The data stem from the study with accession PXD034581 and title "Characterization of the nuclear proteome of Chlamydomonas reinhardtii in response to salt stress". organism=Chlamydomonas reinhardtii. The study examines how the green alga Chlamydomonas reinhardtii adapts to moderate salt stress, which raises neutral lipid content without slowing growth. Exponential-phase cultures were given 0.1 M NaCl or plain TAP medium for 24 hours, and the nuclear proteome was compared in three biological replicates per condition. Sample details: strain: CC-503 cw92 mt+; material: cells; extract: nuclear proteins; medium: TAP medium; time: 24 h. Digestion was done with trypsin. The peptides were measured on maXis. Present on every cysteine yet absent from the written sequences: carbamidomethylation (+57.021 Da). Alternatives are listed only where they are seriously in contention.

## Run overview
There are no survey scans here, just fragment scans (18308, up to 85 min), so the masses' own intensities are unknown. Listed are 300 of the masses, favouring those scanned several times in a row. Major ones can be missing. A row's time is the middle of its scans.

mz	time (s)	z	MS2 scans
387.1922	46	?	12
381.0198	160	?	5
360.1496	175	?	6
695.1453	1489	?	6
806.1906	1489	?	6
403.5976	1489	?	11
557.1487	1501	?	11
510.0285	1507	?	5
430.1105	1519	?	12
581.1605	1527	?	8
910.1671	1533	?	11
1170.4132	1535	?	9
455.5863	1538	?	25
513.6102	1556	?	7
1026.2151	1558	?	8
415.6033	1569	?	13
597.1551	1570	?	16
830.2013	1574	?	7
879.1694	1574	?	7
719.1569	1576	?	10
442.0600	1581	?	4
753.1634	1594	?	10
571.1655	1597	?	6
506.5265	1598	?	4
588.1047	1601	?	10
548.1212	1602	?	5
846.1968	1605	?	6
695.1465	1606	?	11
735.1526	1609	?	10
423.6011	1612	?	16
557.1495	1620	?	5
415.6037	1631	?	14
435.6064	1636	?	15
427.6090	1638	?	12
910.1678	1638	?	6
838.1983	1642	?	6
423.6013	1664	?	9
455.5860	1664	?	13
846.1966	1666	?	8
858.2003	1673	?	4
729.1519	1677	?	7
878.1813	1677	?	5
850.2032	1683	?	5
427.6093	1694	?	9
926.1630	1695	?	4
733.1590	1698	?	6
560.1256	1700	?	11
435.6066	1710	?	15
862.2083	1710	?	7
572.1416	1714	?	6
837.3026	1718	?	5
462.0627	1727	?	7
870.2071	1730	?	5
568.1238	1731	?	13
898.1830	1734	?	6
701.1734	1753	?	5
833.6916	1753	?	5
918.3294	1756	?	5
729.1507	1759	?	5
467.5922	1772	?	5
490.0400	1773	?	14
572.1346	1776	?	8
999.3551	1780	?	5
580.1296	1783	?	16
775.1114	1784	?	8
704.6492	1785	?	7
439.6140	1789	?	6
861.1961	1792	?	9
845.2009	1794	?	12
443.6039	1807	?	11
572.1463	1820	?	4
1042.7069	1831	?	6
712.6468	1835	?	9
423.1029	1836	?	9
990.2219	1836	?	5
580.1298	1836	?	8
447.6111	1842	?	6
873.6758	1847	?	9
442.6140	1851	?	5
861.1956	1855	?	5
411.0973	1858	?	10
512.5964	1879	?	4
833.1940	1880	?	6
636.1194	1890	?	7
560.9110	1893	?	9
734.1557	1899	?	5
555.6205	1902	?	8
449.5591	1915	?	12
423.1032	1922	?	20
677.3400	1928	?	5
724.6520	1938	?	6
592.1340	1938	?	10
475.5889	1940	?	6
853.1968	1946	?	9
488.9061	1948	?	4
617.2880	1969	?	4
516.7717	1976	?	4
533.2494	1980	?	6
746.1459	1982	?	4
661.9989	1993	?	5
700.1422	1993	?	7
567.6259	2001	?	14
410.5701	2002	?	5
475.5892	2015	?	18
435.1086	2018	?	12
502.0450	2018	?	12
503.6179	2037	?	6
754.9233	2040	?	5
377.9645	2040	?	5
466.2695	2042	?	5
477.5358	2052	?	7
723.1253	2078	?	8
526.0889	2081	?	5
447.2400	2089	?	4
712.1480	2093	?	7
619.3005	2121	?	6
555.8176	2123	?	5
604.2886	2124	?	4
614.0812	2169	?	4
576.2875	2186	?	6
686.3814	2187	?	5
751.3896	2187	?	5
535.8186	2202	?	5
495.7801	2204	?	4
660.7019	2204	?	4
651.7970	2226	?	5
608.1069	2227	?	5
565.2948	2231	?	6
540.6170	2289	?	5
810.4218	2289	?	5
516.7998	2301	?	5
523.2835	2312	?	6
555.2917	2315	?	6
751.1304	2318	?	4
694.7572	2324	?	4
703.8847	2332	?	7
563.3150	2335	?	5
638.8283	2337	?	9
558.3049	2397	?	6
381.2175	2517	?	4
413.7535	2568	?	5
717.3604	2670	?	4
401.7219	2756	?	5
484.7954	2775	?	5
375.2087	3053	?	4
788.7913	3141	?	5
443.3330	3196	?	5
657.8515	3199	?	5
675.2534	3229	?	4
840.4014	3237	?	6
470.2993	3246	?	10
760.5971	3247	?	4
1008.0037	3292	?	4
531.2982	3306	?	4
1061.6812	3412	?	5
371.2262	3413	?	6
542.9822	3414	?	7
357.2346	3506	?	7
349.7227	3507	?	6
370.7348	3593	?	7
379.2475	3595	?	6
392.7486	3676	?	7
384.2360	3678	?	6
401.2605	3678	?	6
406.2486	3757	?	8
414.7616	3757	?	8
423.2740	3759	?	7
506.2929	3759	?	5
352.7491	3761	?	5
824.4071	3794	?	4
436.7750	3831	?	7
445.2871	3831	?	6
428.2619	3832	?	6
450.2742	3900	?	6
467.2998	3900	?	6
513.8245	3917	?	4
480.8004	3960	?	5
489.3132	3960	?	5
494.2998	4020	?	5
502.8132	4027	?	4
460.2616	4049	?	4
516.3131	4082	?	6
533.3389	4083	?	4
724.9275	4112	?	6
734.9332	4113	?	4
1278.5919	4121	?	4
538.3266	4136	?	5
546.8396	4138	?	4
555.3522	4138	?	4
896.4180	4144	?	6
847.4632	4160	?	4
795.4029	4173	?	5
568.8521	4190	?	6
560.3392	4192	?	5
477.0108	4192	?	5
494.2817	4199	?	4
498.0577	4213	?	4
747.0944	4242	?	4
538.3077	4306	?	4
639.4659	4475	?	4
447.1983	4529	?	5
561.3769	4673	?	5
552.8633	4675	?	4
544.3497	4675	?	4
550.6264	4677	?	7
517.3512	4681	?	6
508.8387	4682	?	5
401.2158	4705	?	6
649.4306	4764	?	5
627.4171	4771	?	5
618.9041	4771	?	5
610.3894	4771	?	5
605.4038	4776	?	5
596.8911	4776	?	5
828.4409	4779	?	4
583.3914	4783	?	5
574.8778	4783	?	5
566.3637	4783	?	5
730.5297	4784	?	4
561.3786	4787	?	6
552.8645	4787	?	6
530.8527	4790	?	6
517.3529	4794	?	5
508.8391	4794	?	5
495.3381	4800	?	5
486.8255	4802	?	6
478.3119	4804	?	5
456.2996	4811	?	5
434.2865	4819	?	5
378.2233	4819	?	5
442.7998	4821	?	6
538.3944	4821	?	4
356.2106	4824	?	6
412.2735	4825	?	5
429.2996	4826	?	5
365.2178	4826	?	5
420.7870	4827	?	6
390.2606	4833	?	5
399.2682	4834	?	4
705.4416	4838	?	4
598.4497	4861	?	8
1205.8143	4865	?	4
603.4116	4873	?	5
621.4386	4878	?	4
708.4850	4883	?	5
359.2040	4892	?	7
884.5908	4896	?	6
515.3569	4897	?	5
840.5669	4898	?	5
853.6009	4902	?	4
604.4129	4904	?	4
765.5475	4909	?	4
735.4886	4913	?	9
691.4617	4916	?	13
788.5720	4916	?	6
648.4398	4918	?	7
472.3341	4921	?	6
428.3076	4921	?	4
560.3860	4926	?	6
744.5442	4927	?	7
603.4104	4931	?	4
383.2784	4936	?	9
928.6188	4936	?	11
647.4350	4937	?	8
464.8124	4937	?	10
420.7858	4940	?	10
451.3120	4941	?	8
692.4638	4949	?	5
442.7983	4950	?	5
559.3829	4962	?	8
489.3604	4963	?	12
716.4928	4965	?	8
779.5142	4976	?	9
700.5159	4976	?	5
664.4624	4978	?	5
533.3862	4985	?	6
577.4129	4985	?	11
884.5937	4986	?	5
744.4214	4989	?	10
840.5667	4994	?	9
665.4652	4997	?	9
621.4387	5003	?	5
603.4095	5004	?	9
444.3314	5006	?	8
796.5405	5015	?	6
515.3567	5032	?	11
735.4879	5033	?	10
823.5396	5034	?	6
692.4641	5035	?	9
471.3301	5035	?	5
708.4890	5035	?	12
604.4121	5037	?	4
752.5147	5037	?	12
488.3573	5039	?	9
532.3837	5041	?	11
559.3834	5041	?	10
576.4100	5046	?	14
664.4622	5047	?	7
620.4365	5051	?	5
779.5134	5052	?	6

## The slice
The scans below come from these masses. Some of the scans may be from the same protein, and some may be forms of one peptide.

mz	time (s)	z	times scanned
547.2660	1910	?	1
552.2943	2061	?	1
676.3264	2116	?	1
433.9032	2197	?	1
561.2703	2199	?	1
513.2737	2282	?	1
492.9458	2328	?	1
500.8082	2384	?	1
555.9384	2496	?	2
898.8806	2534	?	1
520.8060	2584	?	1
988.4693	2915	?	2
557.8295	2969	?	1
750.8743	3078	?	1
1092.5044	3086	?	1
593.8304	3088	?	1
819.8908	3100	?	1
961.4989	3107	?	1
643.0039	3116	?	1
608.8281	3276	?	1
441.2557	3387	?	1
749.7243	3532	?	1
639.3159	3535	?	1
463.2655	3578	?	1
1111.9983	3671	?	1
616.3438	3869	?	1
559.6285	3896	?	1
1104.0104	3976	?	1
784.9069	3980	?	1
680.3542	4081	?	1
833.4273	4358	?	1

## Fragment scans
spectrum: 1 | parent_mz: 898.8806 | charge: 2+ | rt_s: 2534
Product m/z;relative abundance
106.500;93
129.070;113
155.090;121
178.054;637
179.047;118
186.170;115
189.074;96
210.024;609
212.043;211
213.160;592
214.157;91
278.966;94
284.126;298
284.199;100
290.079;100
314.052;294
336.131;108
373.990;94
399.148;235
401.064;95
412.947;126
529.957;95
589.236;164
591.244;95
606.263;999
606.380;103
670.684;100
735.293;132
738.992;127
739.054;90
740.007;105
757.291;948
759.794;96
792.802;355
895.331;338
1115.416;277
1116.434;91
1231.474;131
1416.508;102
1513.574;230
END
Call: VLAPGEDGYCEPSCSR, probability 90%
Protein: Uncharacterized protein (CHLRE_06g278175v5, A0A2K3DP18)
Fragment annotation: y5+ 606.263; y13++ 757.291; b2+ 213.160; y14++ 792.802; y7+ 895.331; y9+ 1115.416; internal PGED 399.148; y13+ 1513.574; y5-NH3+ 589.236; y6+ 735.293; y12+ 1416.508; b3+ 284.199; internal CE 290.079

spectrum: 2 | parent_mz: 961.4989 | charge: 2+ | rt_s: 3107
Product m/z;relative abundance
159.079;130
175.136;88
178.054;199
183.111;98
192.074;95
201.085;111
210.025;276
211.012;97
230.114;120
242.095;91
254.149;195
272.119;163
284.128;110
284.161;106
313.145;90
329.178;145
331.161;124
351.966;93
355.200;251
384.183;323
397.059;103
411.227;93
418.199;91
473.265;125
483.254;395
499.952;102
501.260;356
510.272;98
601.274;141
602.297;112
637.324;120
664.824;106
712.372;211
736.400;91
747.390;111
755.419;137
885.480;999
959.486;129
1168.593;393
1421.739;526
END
Call: TGAVTAPGVPADPVATVQDR, probability 90%
Protein: Uncharacterized protein (CHLRE_02g084600v5, A0A2K3E0T7)
Fragment annotation: y8+ 885.480; y14+ 1421.739; b6-H2O+ 483.254; y11+ 1168.593; b6+ 501.260; internal PGV 254.149; b4+ 329.178; b2+ 159.079; b3+ 230.114; b8-H2O+ 637.324; y3+ 418.199; b9-H2O+ 736.400

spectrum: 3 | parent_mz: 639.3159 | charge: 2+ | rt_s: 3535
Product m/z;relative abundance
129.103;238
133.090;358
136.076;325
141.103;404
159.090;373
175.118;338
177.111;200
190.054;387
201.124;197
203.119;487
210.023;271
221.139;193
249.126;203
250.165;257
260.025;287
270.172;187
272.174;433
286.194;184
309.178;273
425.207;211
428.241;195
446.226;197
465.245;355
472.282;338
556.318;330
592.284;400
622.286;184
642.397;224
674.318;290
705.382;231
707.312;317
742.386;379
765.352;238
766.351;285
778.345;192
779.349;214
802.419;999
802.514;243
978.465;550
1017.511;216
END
Call: LWSLADGSCLR, probability 99%
Protein: U3 small nucleolar RNA-associated protein 13 C-terminal domain-containing protein (CHLRE_07g344050v5, A0A2K3DKU8)
Fragment annotation: y9+ 978.465; a2+ 272.174; y5+ 592.284; W immonium 159.090; y1+ 175.118; y6+ 707.312; y8++ 446.226; y7+ 778.345

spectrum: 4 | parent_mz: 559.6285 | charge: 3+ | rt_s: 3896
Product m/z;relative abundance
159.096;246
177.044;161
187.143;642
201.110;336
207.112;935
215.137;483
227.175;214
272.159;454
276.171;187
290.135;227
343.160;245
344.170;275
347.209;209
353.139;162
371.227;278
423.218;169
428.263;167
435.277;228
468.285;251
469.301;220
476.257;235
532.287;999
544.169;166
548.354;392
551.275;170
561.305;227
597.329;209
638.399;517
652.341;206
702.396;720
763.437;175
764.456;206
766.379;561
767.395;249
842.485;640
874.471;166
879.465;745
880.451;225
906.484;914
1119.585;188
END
Call: MWKIPEESQLIFR, probability 65%
Protein: Uncharacterized protein (CHLRE_06g278175v5, A0A2K3DP18), if the peptide is right
Fragment annotation: y4+ 548.354; b6-H2O+ 767.395; y3+ 435.277; a2+ 290.135; y6+ 763.437; y9-NH3++ 551.275; y7-H2O+ 874.471

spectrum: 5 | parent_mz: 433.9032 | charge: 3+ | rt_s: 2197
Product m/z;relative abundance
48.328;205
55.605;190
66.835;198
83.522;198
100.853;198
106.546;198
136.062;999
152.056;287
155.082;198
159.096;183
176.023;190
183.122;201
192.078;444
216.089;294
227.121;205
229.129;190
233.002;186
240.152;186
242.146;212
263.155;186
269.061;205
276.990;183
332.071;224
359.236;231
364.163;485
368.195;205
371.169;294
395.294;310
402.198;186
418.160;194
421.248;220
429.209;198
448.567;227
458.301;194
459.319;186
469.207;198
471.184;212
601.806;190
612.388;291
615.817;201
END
Call: KTDGAAGSGPVALR, probability 50%
Protein: U3 small nucleolar RNA-associated protein 13 C-terminal domain-containing protein (CHLRE_07g344050v5, A0A2K3DKU8), if the peptide is right
Fragment annotation: y6+ 612.388; y3+ 359.236; y4+ 458.301; b4+ 402.198

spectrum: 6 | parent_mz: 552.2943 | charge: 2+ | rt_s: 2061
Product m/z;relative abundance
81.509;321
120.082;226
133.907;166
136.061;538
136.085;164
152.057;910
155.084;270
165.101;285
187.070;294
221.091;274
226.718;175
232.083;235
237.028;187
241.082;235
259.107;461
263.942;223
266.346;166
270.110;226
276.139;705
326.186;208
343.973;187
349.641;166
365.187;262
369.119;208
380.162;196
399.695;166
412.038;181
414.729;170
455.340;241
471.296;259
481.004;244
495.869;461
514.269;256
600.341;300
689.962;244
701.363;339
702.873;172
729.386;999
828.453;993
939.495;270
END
Call: FQVEERPAK, probability 99%
Protein: Uncharacterized protein (CHLRE_02g084600v5, A0A2K3E0T7)
Fragment annotation: y6+ 729.386; y7+ 828.453; b2-NH3+ 259.107; y5+ 600.341; y8-NH3+ 939.495; y4+ 471.296; F immonium 120.082; y7++ 414.729

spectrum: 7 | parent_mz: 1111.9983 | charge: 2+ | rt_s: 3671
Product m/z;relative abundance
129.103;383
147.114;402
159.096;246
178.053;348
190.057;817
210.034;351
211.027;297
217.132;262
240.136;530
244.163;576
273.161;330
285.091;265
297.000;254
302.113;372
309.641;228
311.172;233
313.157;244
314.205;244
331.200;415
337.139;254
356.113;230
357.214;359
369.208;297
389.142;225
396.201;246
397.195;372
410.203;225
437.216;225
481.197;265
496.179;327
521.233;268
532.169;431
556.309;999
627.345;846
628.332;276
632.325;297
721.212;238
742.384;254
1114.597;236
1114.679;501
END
Call: [Acetyl]-M[Oxidation]DDWDYLEKQVDAPGASPK, probability 90%
Protein: RRM domain-containing protein (CHLRE_04g213905v5, A0A2K3DTX1)
Fragment annotation: y6+ 556.309; y7+ 627.345; b1+ 190.057; y2+ 244.163; internal DDWD 532.169; y3+ 331.200; y1+ 147.114; y1-H2O+ 129.103; y8+ 742.384; b5+ 721.212; internal PGASP 410.203

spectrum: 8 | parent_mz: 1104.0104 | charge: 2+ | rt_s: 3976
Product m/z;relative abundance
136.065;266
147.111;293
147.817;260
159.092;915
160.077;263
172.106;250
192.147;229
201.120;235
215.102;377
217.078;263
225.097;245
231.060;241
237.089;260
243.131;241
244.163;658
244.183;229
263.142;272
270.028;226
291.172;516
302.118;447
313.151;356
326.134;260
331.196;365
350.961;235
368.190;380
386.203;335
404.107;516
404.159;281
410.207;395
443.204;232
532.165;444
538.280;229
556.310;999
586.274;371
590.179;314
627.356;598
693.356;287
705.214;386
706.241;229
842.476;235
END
Against scan 7, this peptide measures about 15.98 Da lighter. Recurring here: scan 7's y1+, y2+, y3+, y6+ and y7+.
Call: [Acetyl]-MDDWDYLEKQVDAPGASPK, probability 90%
Protein: RRM domain-containing protein (CHLRE_04g213905v5, A0A2K3DTX1)
Fragment annotation: y6+ 556.310; W immonium 159.092; y2+ 244.163; y7+ 627.356; b3+ 404.107; internal DDWD 532.165; b5+ 705.214; internal EKQ-H2O 368.190; y3+ 331.196; internal PGAS 313.151; internal EKQ 386.203; b4+ 590.179; y1+ 147.111

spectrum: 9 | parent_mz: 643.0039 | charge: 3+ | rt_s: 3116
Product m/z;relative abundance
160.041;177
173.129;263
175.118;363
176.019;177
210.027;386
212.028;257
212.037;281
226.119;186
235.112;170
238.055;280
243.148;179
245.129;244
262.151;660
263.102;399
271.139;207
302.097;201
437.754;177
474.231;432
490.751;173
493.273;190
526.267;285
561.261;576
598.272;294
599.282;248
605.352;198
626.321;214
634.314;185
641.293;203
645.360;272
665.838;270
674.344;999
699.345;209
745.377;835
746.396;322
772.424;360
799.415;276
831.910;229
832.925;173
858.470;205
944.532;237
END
Call: TVKPDGEAVTALALSPDSR, probability 90%
Protein: U3 small nucleolar RNA-associated protein 13 C-terminal domain-containing protein (CHLRE_07g344050v5, A0A2K3DKU8)
Fragment annotation: y6+ 674.344; y7+ 745.377; y2+ 262.151; y5+ 561.261; y4+ 474.231; y1+ 175.118; b11-H2O++ 526.267; a2+ 173.129; y2-NH3+ 245.129; y8+ 858.470; internal DGE 302.097; b10-H2O++ 490.751

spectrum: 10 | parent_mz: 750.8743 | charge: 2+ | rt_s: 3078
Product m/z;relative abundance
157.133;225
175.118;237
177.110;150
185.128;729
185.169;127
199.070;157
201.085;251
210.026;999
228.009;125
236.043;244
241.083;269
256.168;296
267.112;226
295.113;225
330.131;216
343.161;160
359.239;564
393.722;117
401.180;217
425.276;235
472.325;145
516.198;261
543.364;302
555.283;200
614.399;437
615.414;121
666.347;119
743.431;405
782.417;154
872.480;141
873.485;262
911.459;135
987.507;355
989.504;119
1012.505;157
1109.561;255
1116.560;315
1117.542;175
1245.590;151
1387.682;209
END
Call: IAAEEDEEAAILAR, probability 99%
Protein: U3 small nucleolar RNA-associated protein 13 C-terminal domain-containing protein (CHLRE_07g344050v5, A0A2K3DKU8)
Fragment annotation: b2+ 185.128; y3+ 359.239; y6+ 614.399; y7+ 743.431; y9+ 987.507; y10+ 1116.560; y5+ 543.364; b3+ 256.168; internal AE 201.085; y1+ 175.118; a2+ 157.133; internal AEE 330.131; y13+ 1387.682; y11+ 1245.590; y4+ 472.325; y8+ 872.480

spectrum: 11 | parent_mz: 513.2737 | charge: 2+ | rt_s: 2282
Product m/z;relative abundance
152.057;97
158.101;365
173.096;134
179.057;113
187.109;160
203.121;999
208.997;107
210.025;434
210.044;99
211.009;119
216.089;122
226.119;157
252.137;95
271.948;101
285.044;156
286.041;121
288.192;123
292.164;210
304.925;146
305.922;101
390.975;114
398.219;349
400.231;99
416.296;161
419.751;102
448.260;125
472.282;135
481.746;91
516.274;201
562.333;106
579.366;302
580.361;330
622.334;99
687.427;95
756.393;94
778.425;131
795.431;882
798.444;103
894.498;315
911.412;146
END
Call: MVSEYKIR, probability 95%
Protein: 30S ribosomal protein S15 (CHLRE_06g264300v5, A8HWZ8)
Fragment annotation: a2+ 203.121; y6+ 795.431; y6++ 398.219; y7+ 894.498; internal YK 292.164; y3+ 416.296; y4-NH3+ 562.333

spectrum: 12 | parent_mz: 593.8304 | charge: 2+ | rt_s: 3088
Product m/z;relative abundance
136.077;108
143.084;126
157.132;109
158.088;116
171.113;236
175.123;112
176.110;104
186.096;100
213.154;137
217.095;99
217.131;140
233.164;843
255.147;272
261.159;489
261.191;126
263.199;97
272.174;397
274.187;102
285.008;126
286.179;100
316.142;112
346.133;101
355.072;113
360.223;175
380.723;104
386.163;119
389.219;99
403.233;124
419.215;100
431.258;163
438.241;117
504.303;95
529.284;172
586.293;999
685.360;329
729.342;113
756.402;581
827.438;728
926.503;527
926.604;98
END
Call: FLVAAVGQEPR, probability 99%
Protein: Uncharacterized protein (CHLRE_06g278175v5, A0A2K3DP18)
Fragment annotation: y5+ 586.293; a2+ 233.164; y8+ 827.438; y7+ 756.402; y9+ 926.503; b2+ 261.159; y2+ 272.174; y6+ 685.360; y2-NH3+ 255.147; internal VA 171.113; b3+ 360.223; b4+ 431.258

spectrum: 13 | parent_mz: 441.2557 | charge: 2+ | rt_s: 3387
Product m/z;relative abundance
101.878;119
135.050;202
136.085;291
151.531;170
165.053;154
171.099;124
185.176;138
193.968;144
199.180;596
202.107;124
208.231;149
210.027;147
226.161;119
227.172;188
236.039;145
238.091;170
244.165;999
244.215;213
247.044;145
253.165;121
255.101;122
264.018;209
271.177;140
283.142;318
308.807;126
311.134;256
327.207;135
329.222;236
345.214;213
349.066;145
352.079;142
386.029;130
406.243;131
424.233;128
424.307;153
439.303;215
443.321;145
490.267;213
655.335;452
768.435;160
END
Call: LLFYTPK, probability 50%
Protein: U3 small nucleolar RNA-associated protein 13 C-terminal domain-containing protein (CHLRE_07g344050v5, A0A2K3DKU8), if the peptide is right
Fragment annotation: y2+ 244.165; a2+ 199.180; y5+ 655.335; y3+ 345.214; y4-H2O+ 490.267; b2+ 227.172; y6+ 768.435; y3-H2O+ 327.207

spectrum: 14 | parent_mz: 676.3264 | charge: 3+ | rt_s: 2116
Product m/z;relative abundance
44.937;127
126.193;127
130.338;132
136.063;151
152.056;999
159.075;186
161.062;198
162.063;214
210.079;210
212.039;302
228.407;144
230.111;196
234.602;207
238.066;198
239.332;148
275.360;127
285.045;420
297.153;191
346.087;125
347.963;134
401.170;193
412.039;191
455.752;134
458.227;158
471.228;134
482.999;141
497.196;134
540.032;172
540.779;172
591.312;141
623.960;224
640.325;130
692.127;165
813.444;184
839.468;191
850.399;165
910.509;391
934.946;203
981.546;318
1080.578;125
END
Call: SAAVDDGEATEAPPQGKEVR, probability 90%
Protein: Uncharacterized protein (CHLRE_02g084600v5, A0A2K3E0T7)
Fragment annotation: y8+ 910.509; y9+ 981.546; y18++ 934.946; b3+ 230.111; b2+ 159.075; y7+ 813.444; y8++ 455.752

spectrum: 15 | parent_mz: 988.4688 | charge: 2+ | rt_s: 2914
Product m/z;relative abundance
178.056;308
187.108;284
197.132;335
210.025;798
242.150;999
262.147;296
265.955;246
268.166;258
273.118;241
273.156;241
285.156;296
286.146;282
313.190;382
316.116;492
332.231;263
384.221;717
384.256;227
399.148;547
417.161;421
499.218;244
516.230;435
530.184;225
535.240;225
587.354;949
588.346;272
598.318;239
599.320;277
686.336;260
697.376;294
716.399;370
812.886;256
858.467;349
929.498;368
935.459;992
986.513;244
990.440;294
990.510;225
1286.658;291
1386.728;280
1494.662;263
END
Call: AAVAAVDVDNDPYGEAGVSR, probability 90%
Protein: U3 small nucleolar RNA-associated protein 13 C-terminal domain-containing protein (CHLRE_07g344050v5, A0A2K3DKU8)
Fragment annotation: b3+ 242.150; y9+ 935.459; b5+ 384.221; b4+ 313.190; y2+ 262.147; b8+ 697.376; b7+ 598.318

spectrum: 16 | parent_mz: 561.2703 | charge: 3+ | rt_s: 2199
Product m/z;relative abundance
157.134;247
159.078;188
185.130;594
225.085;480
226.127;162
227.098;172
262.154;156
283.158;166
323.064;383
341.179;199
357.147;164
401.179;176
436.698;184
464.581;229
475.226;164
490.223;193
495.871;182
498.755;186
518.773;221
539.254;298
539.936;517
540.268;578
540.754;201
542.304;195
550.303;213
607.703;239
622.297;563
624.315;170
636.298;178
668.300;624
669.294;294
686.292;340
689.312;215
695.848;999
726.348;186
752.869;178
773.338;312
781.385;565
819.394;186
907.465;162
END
Call: [Acetyl]-M[Oxidation]RPQDSKLENYSR, probability 99%
Protein: DNA/RNA-binding protein Alba-like domain-containing protein (CHLRE_09g409500v5, A0A2K3DFH7)
Fragment annotation: y5+ 668.300; p-CH4SO+++ 13C 540.268; y6+ 781.385; b5-CH4SO+ 622.297; p-CH4SO+++ 539.936; b5+ 686.292; b6+ 773.338; y4+ 539.254; y8++ 498.755; y2+ 262.154

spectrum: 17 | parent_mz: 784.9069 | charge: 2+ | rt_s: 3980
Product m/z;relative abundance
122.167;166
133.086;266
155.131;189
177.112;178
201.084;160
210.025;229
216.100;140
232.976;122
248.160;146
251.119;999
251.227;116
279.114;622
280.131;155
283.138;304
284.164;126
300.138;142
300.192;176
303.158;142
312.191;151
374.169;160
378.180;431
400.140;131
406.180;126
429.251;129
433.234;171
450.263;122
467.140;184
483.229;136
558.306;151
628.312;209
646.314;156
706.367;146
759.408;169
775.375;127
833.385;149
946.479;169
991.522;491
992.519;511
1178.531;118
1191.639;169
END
Call: MFVLSPANIYNATK, probability 90%
Protein: 50S ribosomal protein L35 (CHLRE_04g217932v5, A8JEP1)
Fragment annotation: a2+ 251.119; b2+ 279.114; y9+ 13C 992.519; y9+ 991.522; b3+ 378.180; internal PAN 283.138; internal VLS 300.192; y4+ 433.234; y11+ 1191.639; y2+ 248.160

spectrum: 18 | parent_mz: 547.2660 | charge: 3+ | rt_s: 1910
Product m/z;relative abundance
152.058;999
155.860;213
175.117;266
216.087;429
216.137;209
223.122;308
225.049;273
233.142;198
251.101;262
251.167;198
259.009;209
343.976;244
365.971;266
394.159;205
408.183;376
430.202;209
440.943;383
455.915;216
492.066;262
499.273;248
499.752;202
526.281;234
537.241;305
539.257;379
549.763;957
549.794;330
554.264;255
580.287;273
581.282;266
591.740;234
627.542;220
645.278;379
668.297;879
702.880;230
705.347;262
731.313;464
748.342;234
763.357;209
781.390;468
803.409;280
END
Relative to scan 16, this peptide measures about 42.01 Da lighter. The peaks in common include scan 16's y4+, y5+ and y6+. Moved by the same mass: that scan's b6+ to 731.313.
Call: M[Oxidation]RPQDSKLENYSR, probability 90%
Protein: DNA/RNA-binding protein Alba-like domain-containing protein (CHLRE_09g409500v5, A0A2K3DFH7)
Fragment annotation: y5+ 668.297; y6+ 781.390; b6+ 731.313; y4+ 539.257; y3-NH3+ 408.183; b5-CH4SO+ 580.287; y1+ 175.117; b7++ 430.202

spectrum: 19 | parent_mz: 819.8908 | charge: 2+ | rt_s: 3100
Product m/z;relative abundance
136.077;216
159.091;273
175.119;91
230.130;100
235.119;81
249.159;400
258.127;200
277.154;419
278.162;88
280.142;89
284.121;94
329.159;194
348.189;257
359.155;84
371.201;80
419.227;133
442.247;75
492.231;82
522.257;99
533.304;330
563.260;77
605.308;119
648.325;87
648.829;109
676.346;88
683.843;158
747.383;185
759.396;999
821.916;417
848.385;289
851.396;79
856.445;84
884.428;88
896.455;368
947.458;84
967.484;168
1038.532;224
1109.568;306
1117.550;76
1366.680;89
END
Call: EGATYGLVPESTGMAR, probability 90%
Protein: Uncharacterized protein (CHLRE_02g084600v5, A0A2K3E0T7)
Fragment annotation: y8+ 848.385; Y immonium 136.077; y10-NH3++ 522.257; y1+ 175.119; b4+ 359.155; y9+ 947.458; y11+ 1117.550

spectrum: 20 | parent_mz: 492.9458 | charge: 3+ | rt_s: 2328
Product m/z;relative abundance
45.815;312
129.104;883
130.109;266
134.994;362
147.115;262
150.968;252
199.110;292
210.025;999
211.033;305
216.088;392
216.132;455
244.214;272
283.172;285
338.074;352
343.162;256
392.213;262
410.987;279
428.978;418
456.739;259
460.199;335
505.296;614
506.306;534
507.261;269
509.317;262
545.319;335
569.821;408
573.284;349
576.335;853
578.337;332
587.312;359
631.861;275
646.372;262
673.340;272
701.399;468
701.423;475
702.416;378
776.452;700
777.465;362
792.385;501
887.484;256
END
Call: SKEDLKTVALGTSK, probability 99%
Protein: DNA topoisomerase I (CHLRE_03g178600v5, A0A2K3DXL6)
Fragment annotation: y1-H2O+ 129.104; y6+ 576.335; y8+ 776.452; y5+ 505.296; b2+ 216.132; b5+ 573.284; b4+ 460.199; b2-NH3+ 199.110; y1+ 147.115; y4+ 392.213; y10++ 509.317

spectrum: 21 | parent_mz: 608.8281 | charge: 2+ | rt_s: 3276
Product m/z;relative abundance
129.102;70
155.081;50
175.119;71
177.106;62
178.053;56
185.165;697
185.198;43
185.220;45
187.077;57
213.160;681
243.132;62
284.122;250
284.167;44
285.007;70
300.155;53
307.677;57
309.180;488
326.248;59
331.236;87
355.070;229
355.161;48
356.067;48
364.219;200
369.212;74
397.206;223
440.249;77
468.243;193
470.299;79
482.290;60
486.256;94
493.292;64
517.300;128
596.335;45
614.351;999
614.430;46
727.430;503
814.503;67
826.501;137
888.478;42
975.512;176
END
Call: IQSVESVLEGR, probability 60%
Protein: Uncharacterized protein (CHLRE_16g687406v5, A0A2K3CW64), if the peptide is right
Fragment annotation: y9+ 975.512; y1+ 175.119; y8+ 888.478

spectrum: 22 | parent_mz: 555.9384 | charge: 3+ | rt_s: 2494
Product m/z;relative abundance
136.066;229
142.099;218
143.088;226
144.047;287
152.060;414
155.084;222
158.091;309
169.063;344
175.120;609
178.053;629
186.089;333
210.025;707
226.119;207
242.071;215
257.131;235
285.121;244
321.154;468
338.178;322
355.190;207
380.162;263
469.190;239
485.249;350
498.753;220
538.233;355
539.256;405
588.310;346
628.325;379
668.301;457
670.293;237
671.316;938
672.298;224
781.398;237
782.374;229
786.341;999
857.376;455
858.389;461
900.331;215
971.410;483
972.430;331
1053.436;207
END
Relative to scan 16, the neutral mass is about 16.00 Da lighter. The peaks in common include that scan's y4+, y5+, y6+ and y8++. Moved by the same mass: scan 16's b5+ to 670.293.
Call: [Acetyl]-MRPQDSKLENYSR, probability 90%
Protein: DNA/RNA-binding protein Alba-like domain-containing protein (CHLRE_09g409500v5, A0A2K3DFH7)
Fragment annotation: y1+ 175.120; y5+ 668.301; y4+ 539.256; y1-NH3+ 158.091; b5+ 670.293; y6+ 781.398; y8++ 498.753

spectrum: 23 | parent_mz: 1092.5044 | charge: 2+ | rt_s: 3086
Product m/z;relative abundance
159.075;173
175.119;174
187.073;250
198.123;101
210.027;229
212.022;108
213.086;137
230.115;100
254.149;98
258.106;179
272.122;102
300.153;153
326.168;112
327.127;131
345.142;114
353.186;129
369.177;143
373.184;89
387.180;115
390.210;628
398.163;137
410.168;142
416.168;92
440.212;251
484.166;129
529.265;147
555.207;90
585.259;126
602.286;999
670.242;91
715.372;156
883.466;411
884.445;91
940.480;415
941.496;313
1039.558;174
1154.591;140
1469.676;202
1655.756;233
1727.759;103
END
Call: DALSAAGEGEEDVGPALPDSQR, probability 99%
Protein: NF-kappa-B-activating protein C-terminal domain-containing protein (CHLRE_01g032250v5, A0A2K3E6V2)
Fragment annotation: y5+ 602.286; y3+ 390.210; y9+ 940.480; y8+ 883.466; b5-H2O+ 440.212; b2+ 187.073; y16+ 1655.756; y14+ 1469.676; internal AGE 258.106; y1+ 175.119; y10+ 1039.558; a2+ 159.075; y6+ 715.372; b3+ 300.153; b6+ 529.265; b4-H2O+ 369.177; y11+ 1154.591; internal PD 213.086; y5-NH3+ 585.259; b4+ 387.180; internal SAA 230.115; internal VGP 254.149; y3-NH3+ 373.184

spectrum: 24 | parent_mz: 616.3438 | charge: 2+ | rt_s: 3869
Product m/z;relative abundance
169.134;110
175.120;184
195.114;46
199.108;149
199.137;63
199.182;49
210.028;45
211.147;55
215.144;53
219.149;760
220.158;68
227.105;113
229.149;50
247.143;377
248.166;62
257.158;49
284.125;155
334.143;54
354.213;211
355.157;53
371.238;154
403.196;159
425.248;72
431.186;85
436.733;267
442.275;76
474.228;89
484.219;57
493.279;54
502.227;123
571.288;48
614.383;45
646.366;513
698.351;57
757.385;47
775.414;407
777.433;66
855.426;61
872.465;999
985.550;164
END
Call: FVLPEGFAPVR, probability 99%
Protein: Uncharacterized protein (CHLRE_02g084600v5, A0A2K3E0T7)
Fragment annotation: y8+ 872.465; a2+ 219.149; y6+ 646.366; y7+ 775.414; b2+ 247.143; y8++ 436.733; y3-NH3+ 354.213; y1+ 175.120; y9+ 985.550; internal PEG 284.125; y3+ 371.238; internal PE-CO 199.108; internal PEGFA 502.227; internal PE 227.105; y4+ 442.275; y4-NH3+ 425.248; y8-NH3+ 855.426; y9++ 493.279; internal EGF 334.143; y2-NH3+ 257.158; y7-H2O+ 757.385

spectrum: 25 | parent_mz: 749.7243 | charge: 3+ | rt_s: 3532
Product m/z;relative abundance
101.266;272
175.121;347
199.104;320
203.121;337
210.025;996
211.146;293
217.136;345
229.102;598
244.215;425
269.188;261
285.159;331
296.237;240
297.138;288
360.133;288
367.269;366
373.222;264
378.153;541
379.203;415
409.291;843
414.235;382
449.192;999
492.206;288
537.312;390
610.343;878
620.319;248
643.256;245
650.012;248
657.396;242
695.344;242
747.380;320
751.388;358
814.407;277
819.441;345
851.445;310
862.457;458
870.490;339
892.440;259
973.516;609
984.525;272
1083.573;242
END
Call: GMIPFGVQHGTFLTTEEKVR, probability 60%
Protein: CoA carboxyltransferase N-terminal domain-containing protein (CHLRE_12g484000v5, A0A2K3D1L8), if the peptide is right
Fragment annotation: y17++ 973.516; y7+ 862.457; y1+ 175.121; y15++ 851.445

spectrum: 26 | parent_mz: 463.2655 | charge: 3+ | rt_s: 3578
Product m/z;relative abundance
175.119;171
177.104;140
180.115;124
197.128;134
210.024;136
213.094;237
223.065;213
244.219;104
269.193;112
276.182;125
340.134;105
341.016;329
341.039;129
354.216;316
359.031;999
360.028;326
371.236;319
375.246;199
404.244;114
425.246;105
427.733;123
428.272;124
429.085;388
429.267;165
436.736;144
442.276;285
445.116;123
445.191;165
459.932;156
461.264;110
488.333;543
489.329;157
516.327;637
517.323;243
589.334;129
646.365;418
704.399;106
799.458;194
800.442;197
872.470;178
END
Compared with scan 24, the neutral mass is about 156.10 Da heavier. Recurring here: scan 24's y1+, y3+, y4+, y6+, y8+ and y8++.
Call: RFVLPEGFAPVR, probability 99%
Protein: Uncharacterized protein (CHLRE_02g084600v5, A0A2K3E0T7)
Fragment annotation: b4+ 516.327; a4+ 488.333; y6+ 646.365; y3+ 371.236; y3-NH3+ 354.216; y4+ 442.276; a3+ 375.246; b7+ 799.458; y8+ 872.470; y1+ 175.119; y8++ 436.736; y5+ 589.334; a2+ 276.182; y8-H2O++ 427.733; y4-NH3+ 425.246

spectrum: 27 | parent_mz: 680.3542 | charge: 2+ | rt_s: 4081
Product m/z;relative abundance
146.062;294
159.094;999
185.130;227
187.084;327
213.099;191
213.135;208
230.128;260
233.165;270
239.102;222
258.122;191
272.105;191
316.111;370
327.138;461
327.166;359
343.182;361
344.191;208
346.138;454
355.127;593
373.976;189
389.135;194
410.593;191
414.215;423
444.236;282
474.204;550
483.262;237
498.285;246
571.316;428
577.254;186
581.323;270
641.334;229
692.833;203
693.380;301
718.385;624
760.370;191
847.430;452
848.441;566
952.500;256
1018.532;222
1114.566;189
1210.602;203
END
Call: GVWAVEFAPLDR, probability 90%
Protein: U3 small nucleolar RNA-associated protein 13 C-terminal domain-containing protein (CHLRE_07g344050v5, A0A2K3DKU8)
Fragment annotation: W immonium 159.094; y6+ 718.385; y7+ 847.430; y5+ 571.316; b4+ 414.215; b3+ 343.182; y4-NH3+ 483.262

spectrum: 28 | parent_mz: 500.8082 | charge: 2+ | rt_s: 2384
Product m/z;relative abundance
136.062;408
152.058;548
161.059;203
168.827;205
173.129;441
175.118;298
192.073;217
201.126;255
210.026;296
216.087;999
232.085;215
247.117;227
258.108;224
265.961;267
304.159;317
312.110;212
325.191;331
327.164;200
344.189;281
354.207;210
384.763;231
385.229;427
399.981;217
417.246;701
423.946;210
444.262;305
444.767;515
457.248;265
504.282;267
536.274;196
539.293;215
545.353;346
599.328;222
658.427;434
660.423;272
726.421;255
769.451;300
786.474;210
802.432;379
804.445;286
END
Call: ITQIKIER, probability 99%
Protein: Small ribosomal subunit protein uS3c (rps3, Q08365)
Fragment annotation: y3+ 417.246; y5+ 658.427; y6-NH3++ 385.229; b3-H2O+ 325.191; y2+ 304.159; y7++ 444.262; y6-NH3+ 769.451; y1+ 175.118; y6+ 786.474

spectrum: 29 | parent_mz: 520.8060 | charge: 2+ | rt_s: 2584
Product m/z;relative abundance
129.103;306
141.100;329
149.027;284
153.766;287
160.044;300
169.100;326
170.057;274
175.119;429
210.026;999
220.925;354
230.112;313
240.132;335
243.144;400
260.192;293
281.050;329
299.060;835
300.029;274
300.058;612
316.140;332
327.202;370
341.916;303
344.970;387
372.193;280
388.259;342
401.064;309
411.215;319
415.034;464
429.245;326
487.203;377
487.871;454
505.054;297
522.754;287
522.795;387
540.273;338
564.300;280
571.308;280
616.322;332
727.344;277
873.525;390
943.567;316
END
Call: PAAATQLQLK, probability 99%
Protein: U3 small nucleolar RNA-associated protein 13 C-terminal domain-containing protein (CHLRE_07g344050v5, A0A2K3DKU8)
Fragment annotation: y3+ 388.259; b6+ 540.273; b3+ 240.132; a2+ 141.100; b2+ 169.100; y9+ 943.567; y1-H2O+ 129.103; y2+ 260.192

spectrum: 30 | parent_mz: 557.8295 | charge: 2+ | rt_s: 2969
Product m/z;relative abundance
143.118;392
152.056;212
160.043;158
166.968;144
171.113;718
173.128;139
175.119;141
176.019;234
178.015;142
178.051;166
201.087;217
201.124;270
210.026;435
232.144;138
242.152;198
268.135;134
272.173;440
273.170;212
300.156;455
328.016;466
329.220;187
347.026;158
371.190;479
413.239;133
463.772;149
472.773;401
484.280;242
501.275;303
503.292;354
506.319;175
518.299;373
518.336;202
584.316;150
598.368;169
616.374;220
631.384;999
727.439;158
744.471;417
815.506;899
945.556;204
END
Call: GLEAILSQRK, probability 99%
Protein: 30S ribosomal protein S15 (CHLRE_06g264300v5, A8HWZ8)
Fragment annotation: y5+ 631.384; y7+ 815.506; b2+ 171.113; b4+ 371.190; b3+ 300.156; y6+ 744.471; y8++ 472.773; a2+ 143.118; y4+ 518.299; y4-NH3+ 501.275; internal LS 201.124; b5+ 484.280; internal EA 201.087; y6-NH3+ 727.439; y8-H2O++ 463.772; internal LS-CO 173.128

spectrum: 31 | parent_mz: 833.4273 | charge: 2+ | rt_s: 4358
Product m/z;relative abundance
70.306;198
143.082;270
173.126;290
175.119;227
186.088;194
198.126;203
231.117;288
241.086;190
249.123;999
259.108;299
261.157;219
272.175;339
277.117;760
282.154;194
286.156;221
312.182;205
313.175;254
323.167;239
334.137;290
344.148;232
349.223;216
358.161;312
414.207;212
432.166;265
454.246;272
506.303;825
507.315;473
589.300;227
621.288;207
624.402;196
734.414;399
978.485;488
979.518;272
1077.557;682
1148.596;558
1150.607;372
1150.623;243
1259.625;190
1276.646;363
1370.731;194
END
Call: EFIQAVEDLDFALR, probability 99%
Protein: Oxygen-evolving enhancer protein 3, chloroplastic (PSBQ, P12852)
Fragment annotation: a2+ 249.123; y4+ 506.303; b2+ 277.117; y9+ 1077.557; y10+ 1148.596; y8+ 978.485; y6+ 734.414; y11+ 1276.646; internal EDL 358.161; b2-H2O+ 259.108; internal DFA 334.137; y1+ 175.119; b5+ 589.300; internal FI 261.157; y11-NH3+ 1259.625

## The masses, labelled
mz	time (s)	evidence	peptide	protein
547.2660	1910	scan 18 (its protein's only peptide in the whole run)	M[Oxidation]RPQDSKLENYSR	DNA/RNA-binding protein Alba-like domain-containing protein (A0A2K3DFH7) (rests on one peptide)
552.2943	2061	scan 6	FQVEERPAK	Uncharacterized protein (A0A2K3E0T7)
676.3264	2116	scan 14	SAAVDDGEATEAPPQGKEVR	Uncharacterized protein (A0A2K3E0T7)
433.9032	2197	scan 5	KTDGAAGSGPVALR (only a guess)	U3 small nucleolar RNA-associated protein 13 C-terminal domain-containing protein (A0A2K3DKU8), if the peptide is right
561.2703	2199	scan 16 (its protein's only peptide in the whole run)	[Acetyl]-M[Oxidation]RPQDSKLENYSR	DNA/RNA-binding protein Alba-like domain-containing protein (A0A2K3DFH7) (rests on one peptide)
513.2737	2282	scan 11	MVSEYKIR	30S ribosomal protein S15 (A8HWZ8)
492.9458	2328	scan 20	SKEDLKTVALGTSK	DNA topoisomerase I (A0A2K3DXL6)
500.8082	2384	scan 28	ITQIKIER	rps3
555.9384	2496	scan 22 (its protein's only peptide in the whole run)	[Acetyl]-MRPQDSKLENYSR	DNA/RNA-binding protein Alba-like domain-containing protein (A0A2K3DFH7) (rests on one peptide)
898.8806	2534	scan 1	VLAPGEDGYCEPSCSR	Uncharacterized protein (A0A2K3DP18)
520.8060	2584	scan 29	PAAATQLQLK	U3 small nucleolar RNA-associated protein 13 C-terminal domain-containing protein (A0A2K3DKU8)
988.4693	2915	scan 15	AAVAAVDVDNDPYGEAGVSR	U3 small nucleolar RNA-associated protein 13 C-terminal domain-containing protein (A0A2K3DKU8)
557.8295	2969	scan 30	GLEAILSQRK	30S ribosomal protein S15 (A8HWZ8)
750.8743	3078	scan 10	IAAEEDEEAAILAR	U3 small nucleolar RNA-associated protein 13 C-terminal domain-containing protein (A0A2K3DKU8)
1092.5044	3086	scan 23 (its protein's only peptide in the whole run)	DALSAAGEGEEDVGPALPDSQR	NF-kappa-B-activating protein C-terminal domain-containing protein (A0A2K3E6V2) (rests on one peptide)
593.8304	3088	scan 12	FLVAAVGQEPR	Uncharacterized protein (A0A2K3DP18)
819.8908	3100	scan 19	EGATYGLVPESTGMAR	Uncharacterized protein (A0A2K3E0T7)
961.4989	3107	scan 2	TGAVTAPGVPADPVATVQDR	Uncharacterized protein (A0A2K3E0T7)
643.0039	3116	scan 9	TVKPDGEAVTALALSPDSR	U3 small nucleolar RNA-associated protein 13 C-terminal domain-containing protein (A0A2K3DKU8)
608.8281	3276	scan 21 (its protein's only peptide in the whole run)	IQSVESVLEGR (uncertain)	Uncharacterized protein (A0A2K3CW64), if the peptide is right (rests on one peptide)
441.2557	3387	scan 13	LLFYTPK (uncertain)	U3 small nucleolar RNA-associated protein 13 C-terminal domain-containing protein (A0A2K3DKU8), if the peptide is right
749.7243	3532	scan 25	GMIPFGVQHGTFLTTEEKVR (uncertain)	CoA carboxyltransferase N-terminal domain-containing protein (A0A2K3D1L8), if the peptide is right
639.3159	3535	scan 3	LWSLADGSCLR	U3 small nucleolar RNA-associated protein 13 C-terminal domain-containing protein (A0A2K3DKU8)
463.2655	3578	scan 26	RFVLPEGFAPVR	Uncharacterized protein (A0A2K3E0T7)
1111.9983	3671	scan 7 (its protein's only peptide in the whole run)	[Acetyl]-M[Oxidation]DDWDYLEKQVDAPGASPK	RRM domain-containing protein (A0A2K3DTX1) (rests on one peptide)
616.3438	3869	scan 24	FVLPEGFAPVR	Uncharacterized protein (A0A2K3E0T7)
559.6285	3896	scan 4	MWKIPEESQLIFR (uncertain)	Uncharacterized protein (A0A2K3DP18), if the peptide is right
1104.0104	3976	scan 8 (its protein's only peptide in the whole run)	[Acetyl]-MDDWDYLEKQVDAPGASPK	RRM domain-containing protein (A0A2K3DTX1) (rests on one peptide)
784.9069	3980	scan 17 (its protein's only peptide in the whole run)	MFVLSPANIYNATK	50S ribosomal protein L35 (A8JEP1) (rests on one peptide)
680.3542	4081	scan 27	GVWAVEFAPLDR	U3 small nucleolar RNA-associated protein 13 C-terminal domain-containing protein (A0A2K3DKU8)
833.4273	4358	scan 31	EFIQAVEDLDFALR	PSBQ

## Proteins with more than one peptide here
- Scans 1 and 12: 2 peptides of Uncharacterized protein (CHLRE_06g278175v5, A0A2K3DP18). These scans cover residues 146-161 and 447-457 of its 481 residues. Scan 4 may belong here too.
- Scans 2, 6, 14, 19, 24 and 26: 6 peptides of Uncharacterized protein (CHLRE_02g084600v5, A0A2K3E0T7). These scans cover residues 17-45, 47-58 and 101-136 of its 327 residues.
- Scans 3, 9, 10, 15, 27 and 29: 6 peptides of U3 small nucleolar RNA-associated protein 13 C-terminal domain-containing protein (CHLRE_07g344050v5, A0A2K3DKU8). These scans cover residues 2-11, 59-77, 628-639, 652-662 and 960-993 of its 1453 residues. Scans 5 and 13 may belong here too.
- Scans 11 and 30: 2 peptides of 30S ribosomal protein S15 (CHLRE_06g264300v5, A8HWZ8). These scans cover residues 90-99 and 116-123 of its 141 residues.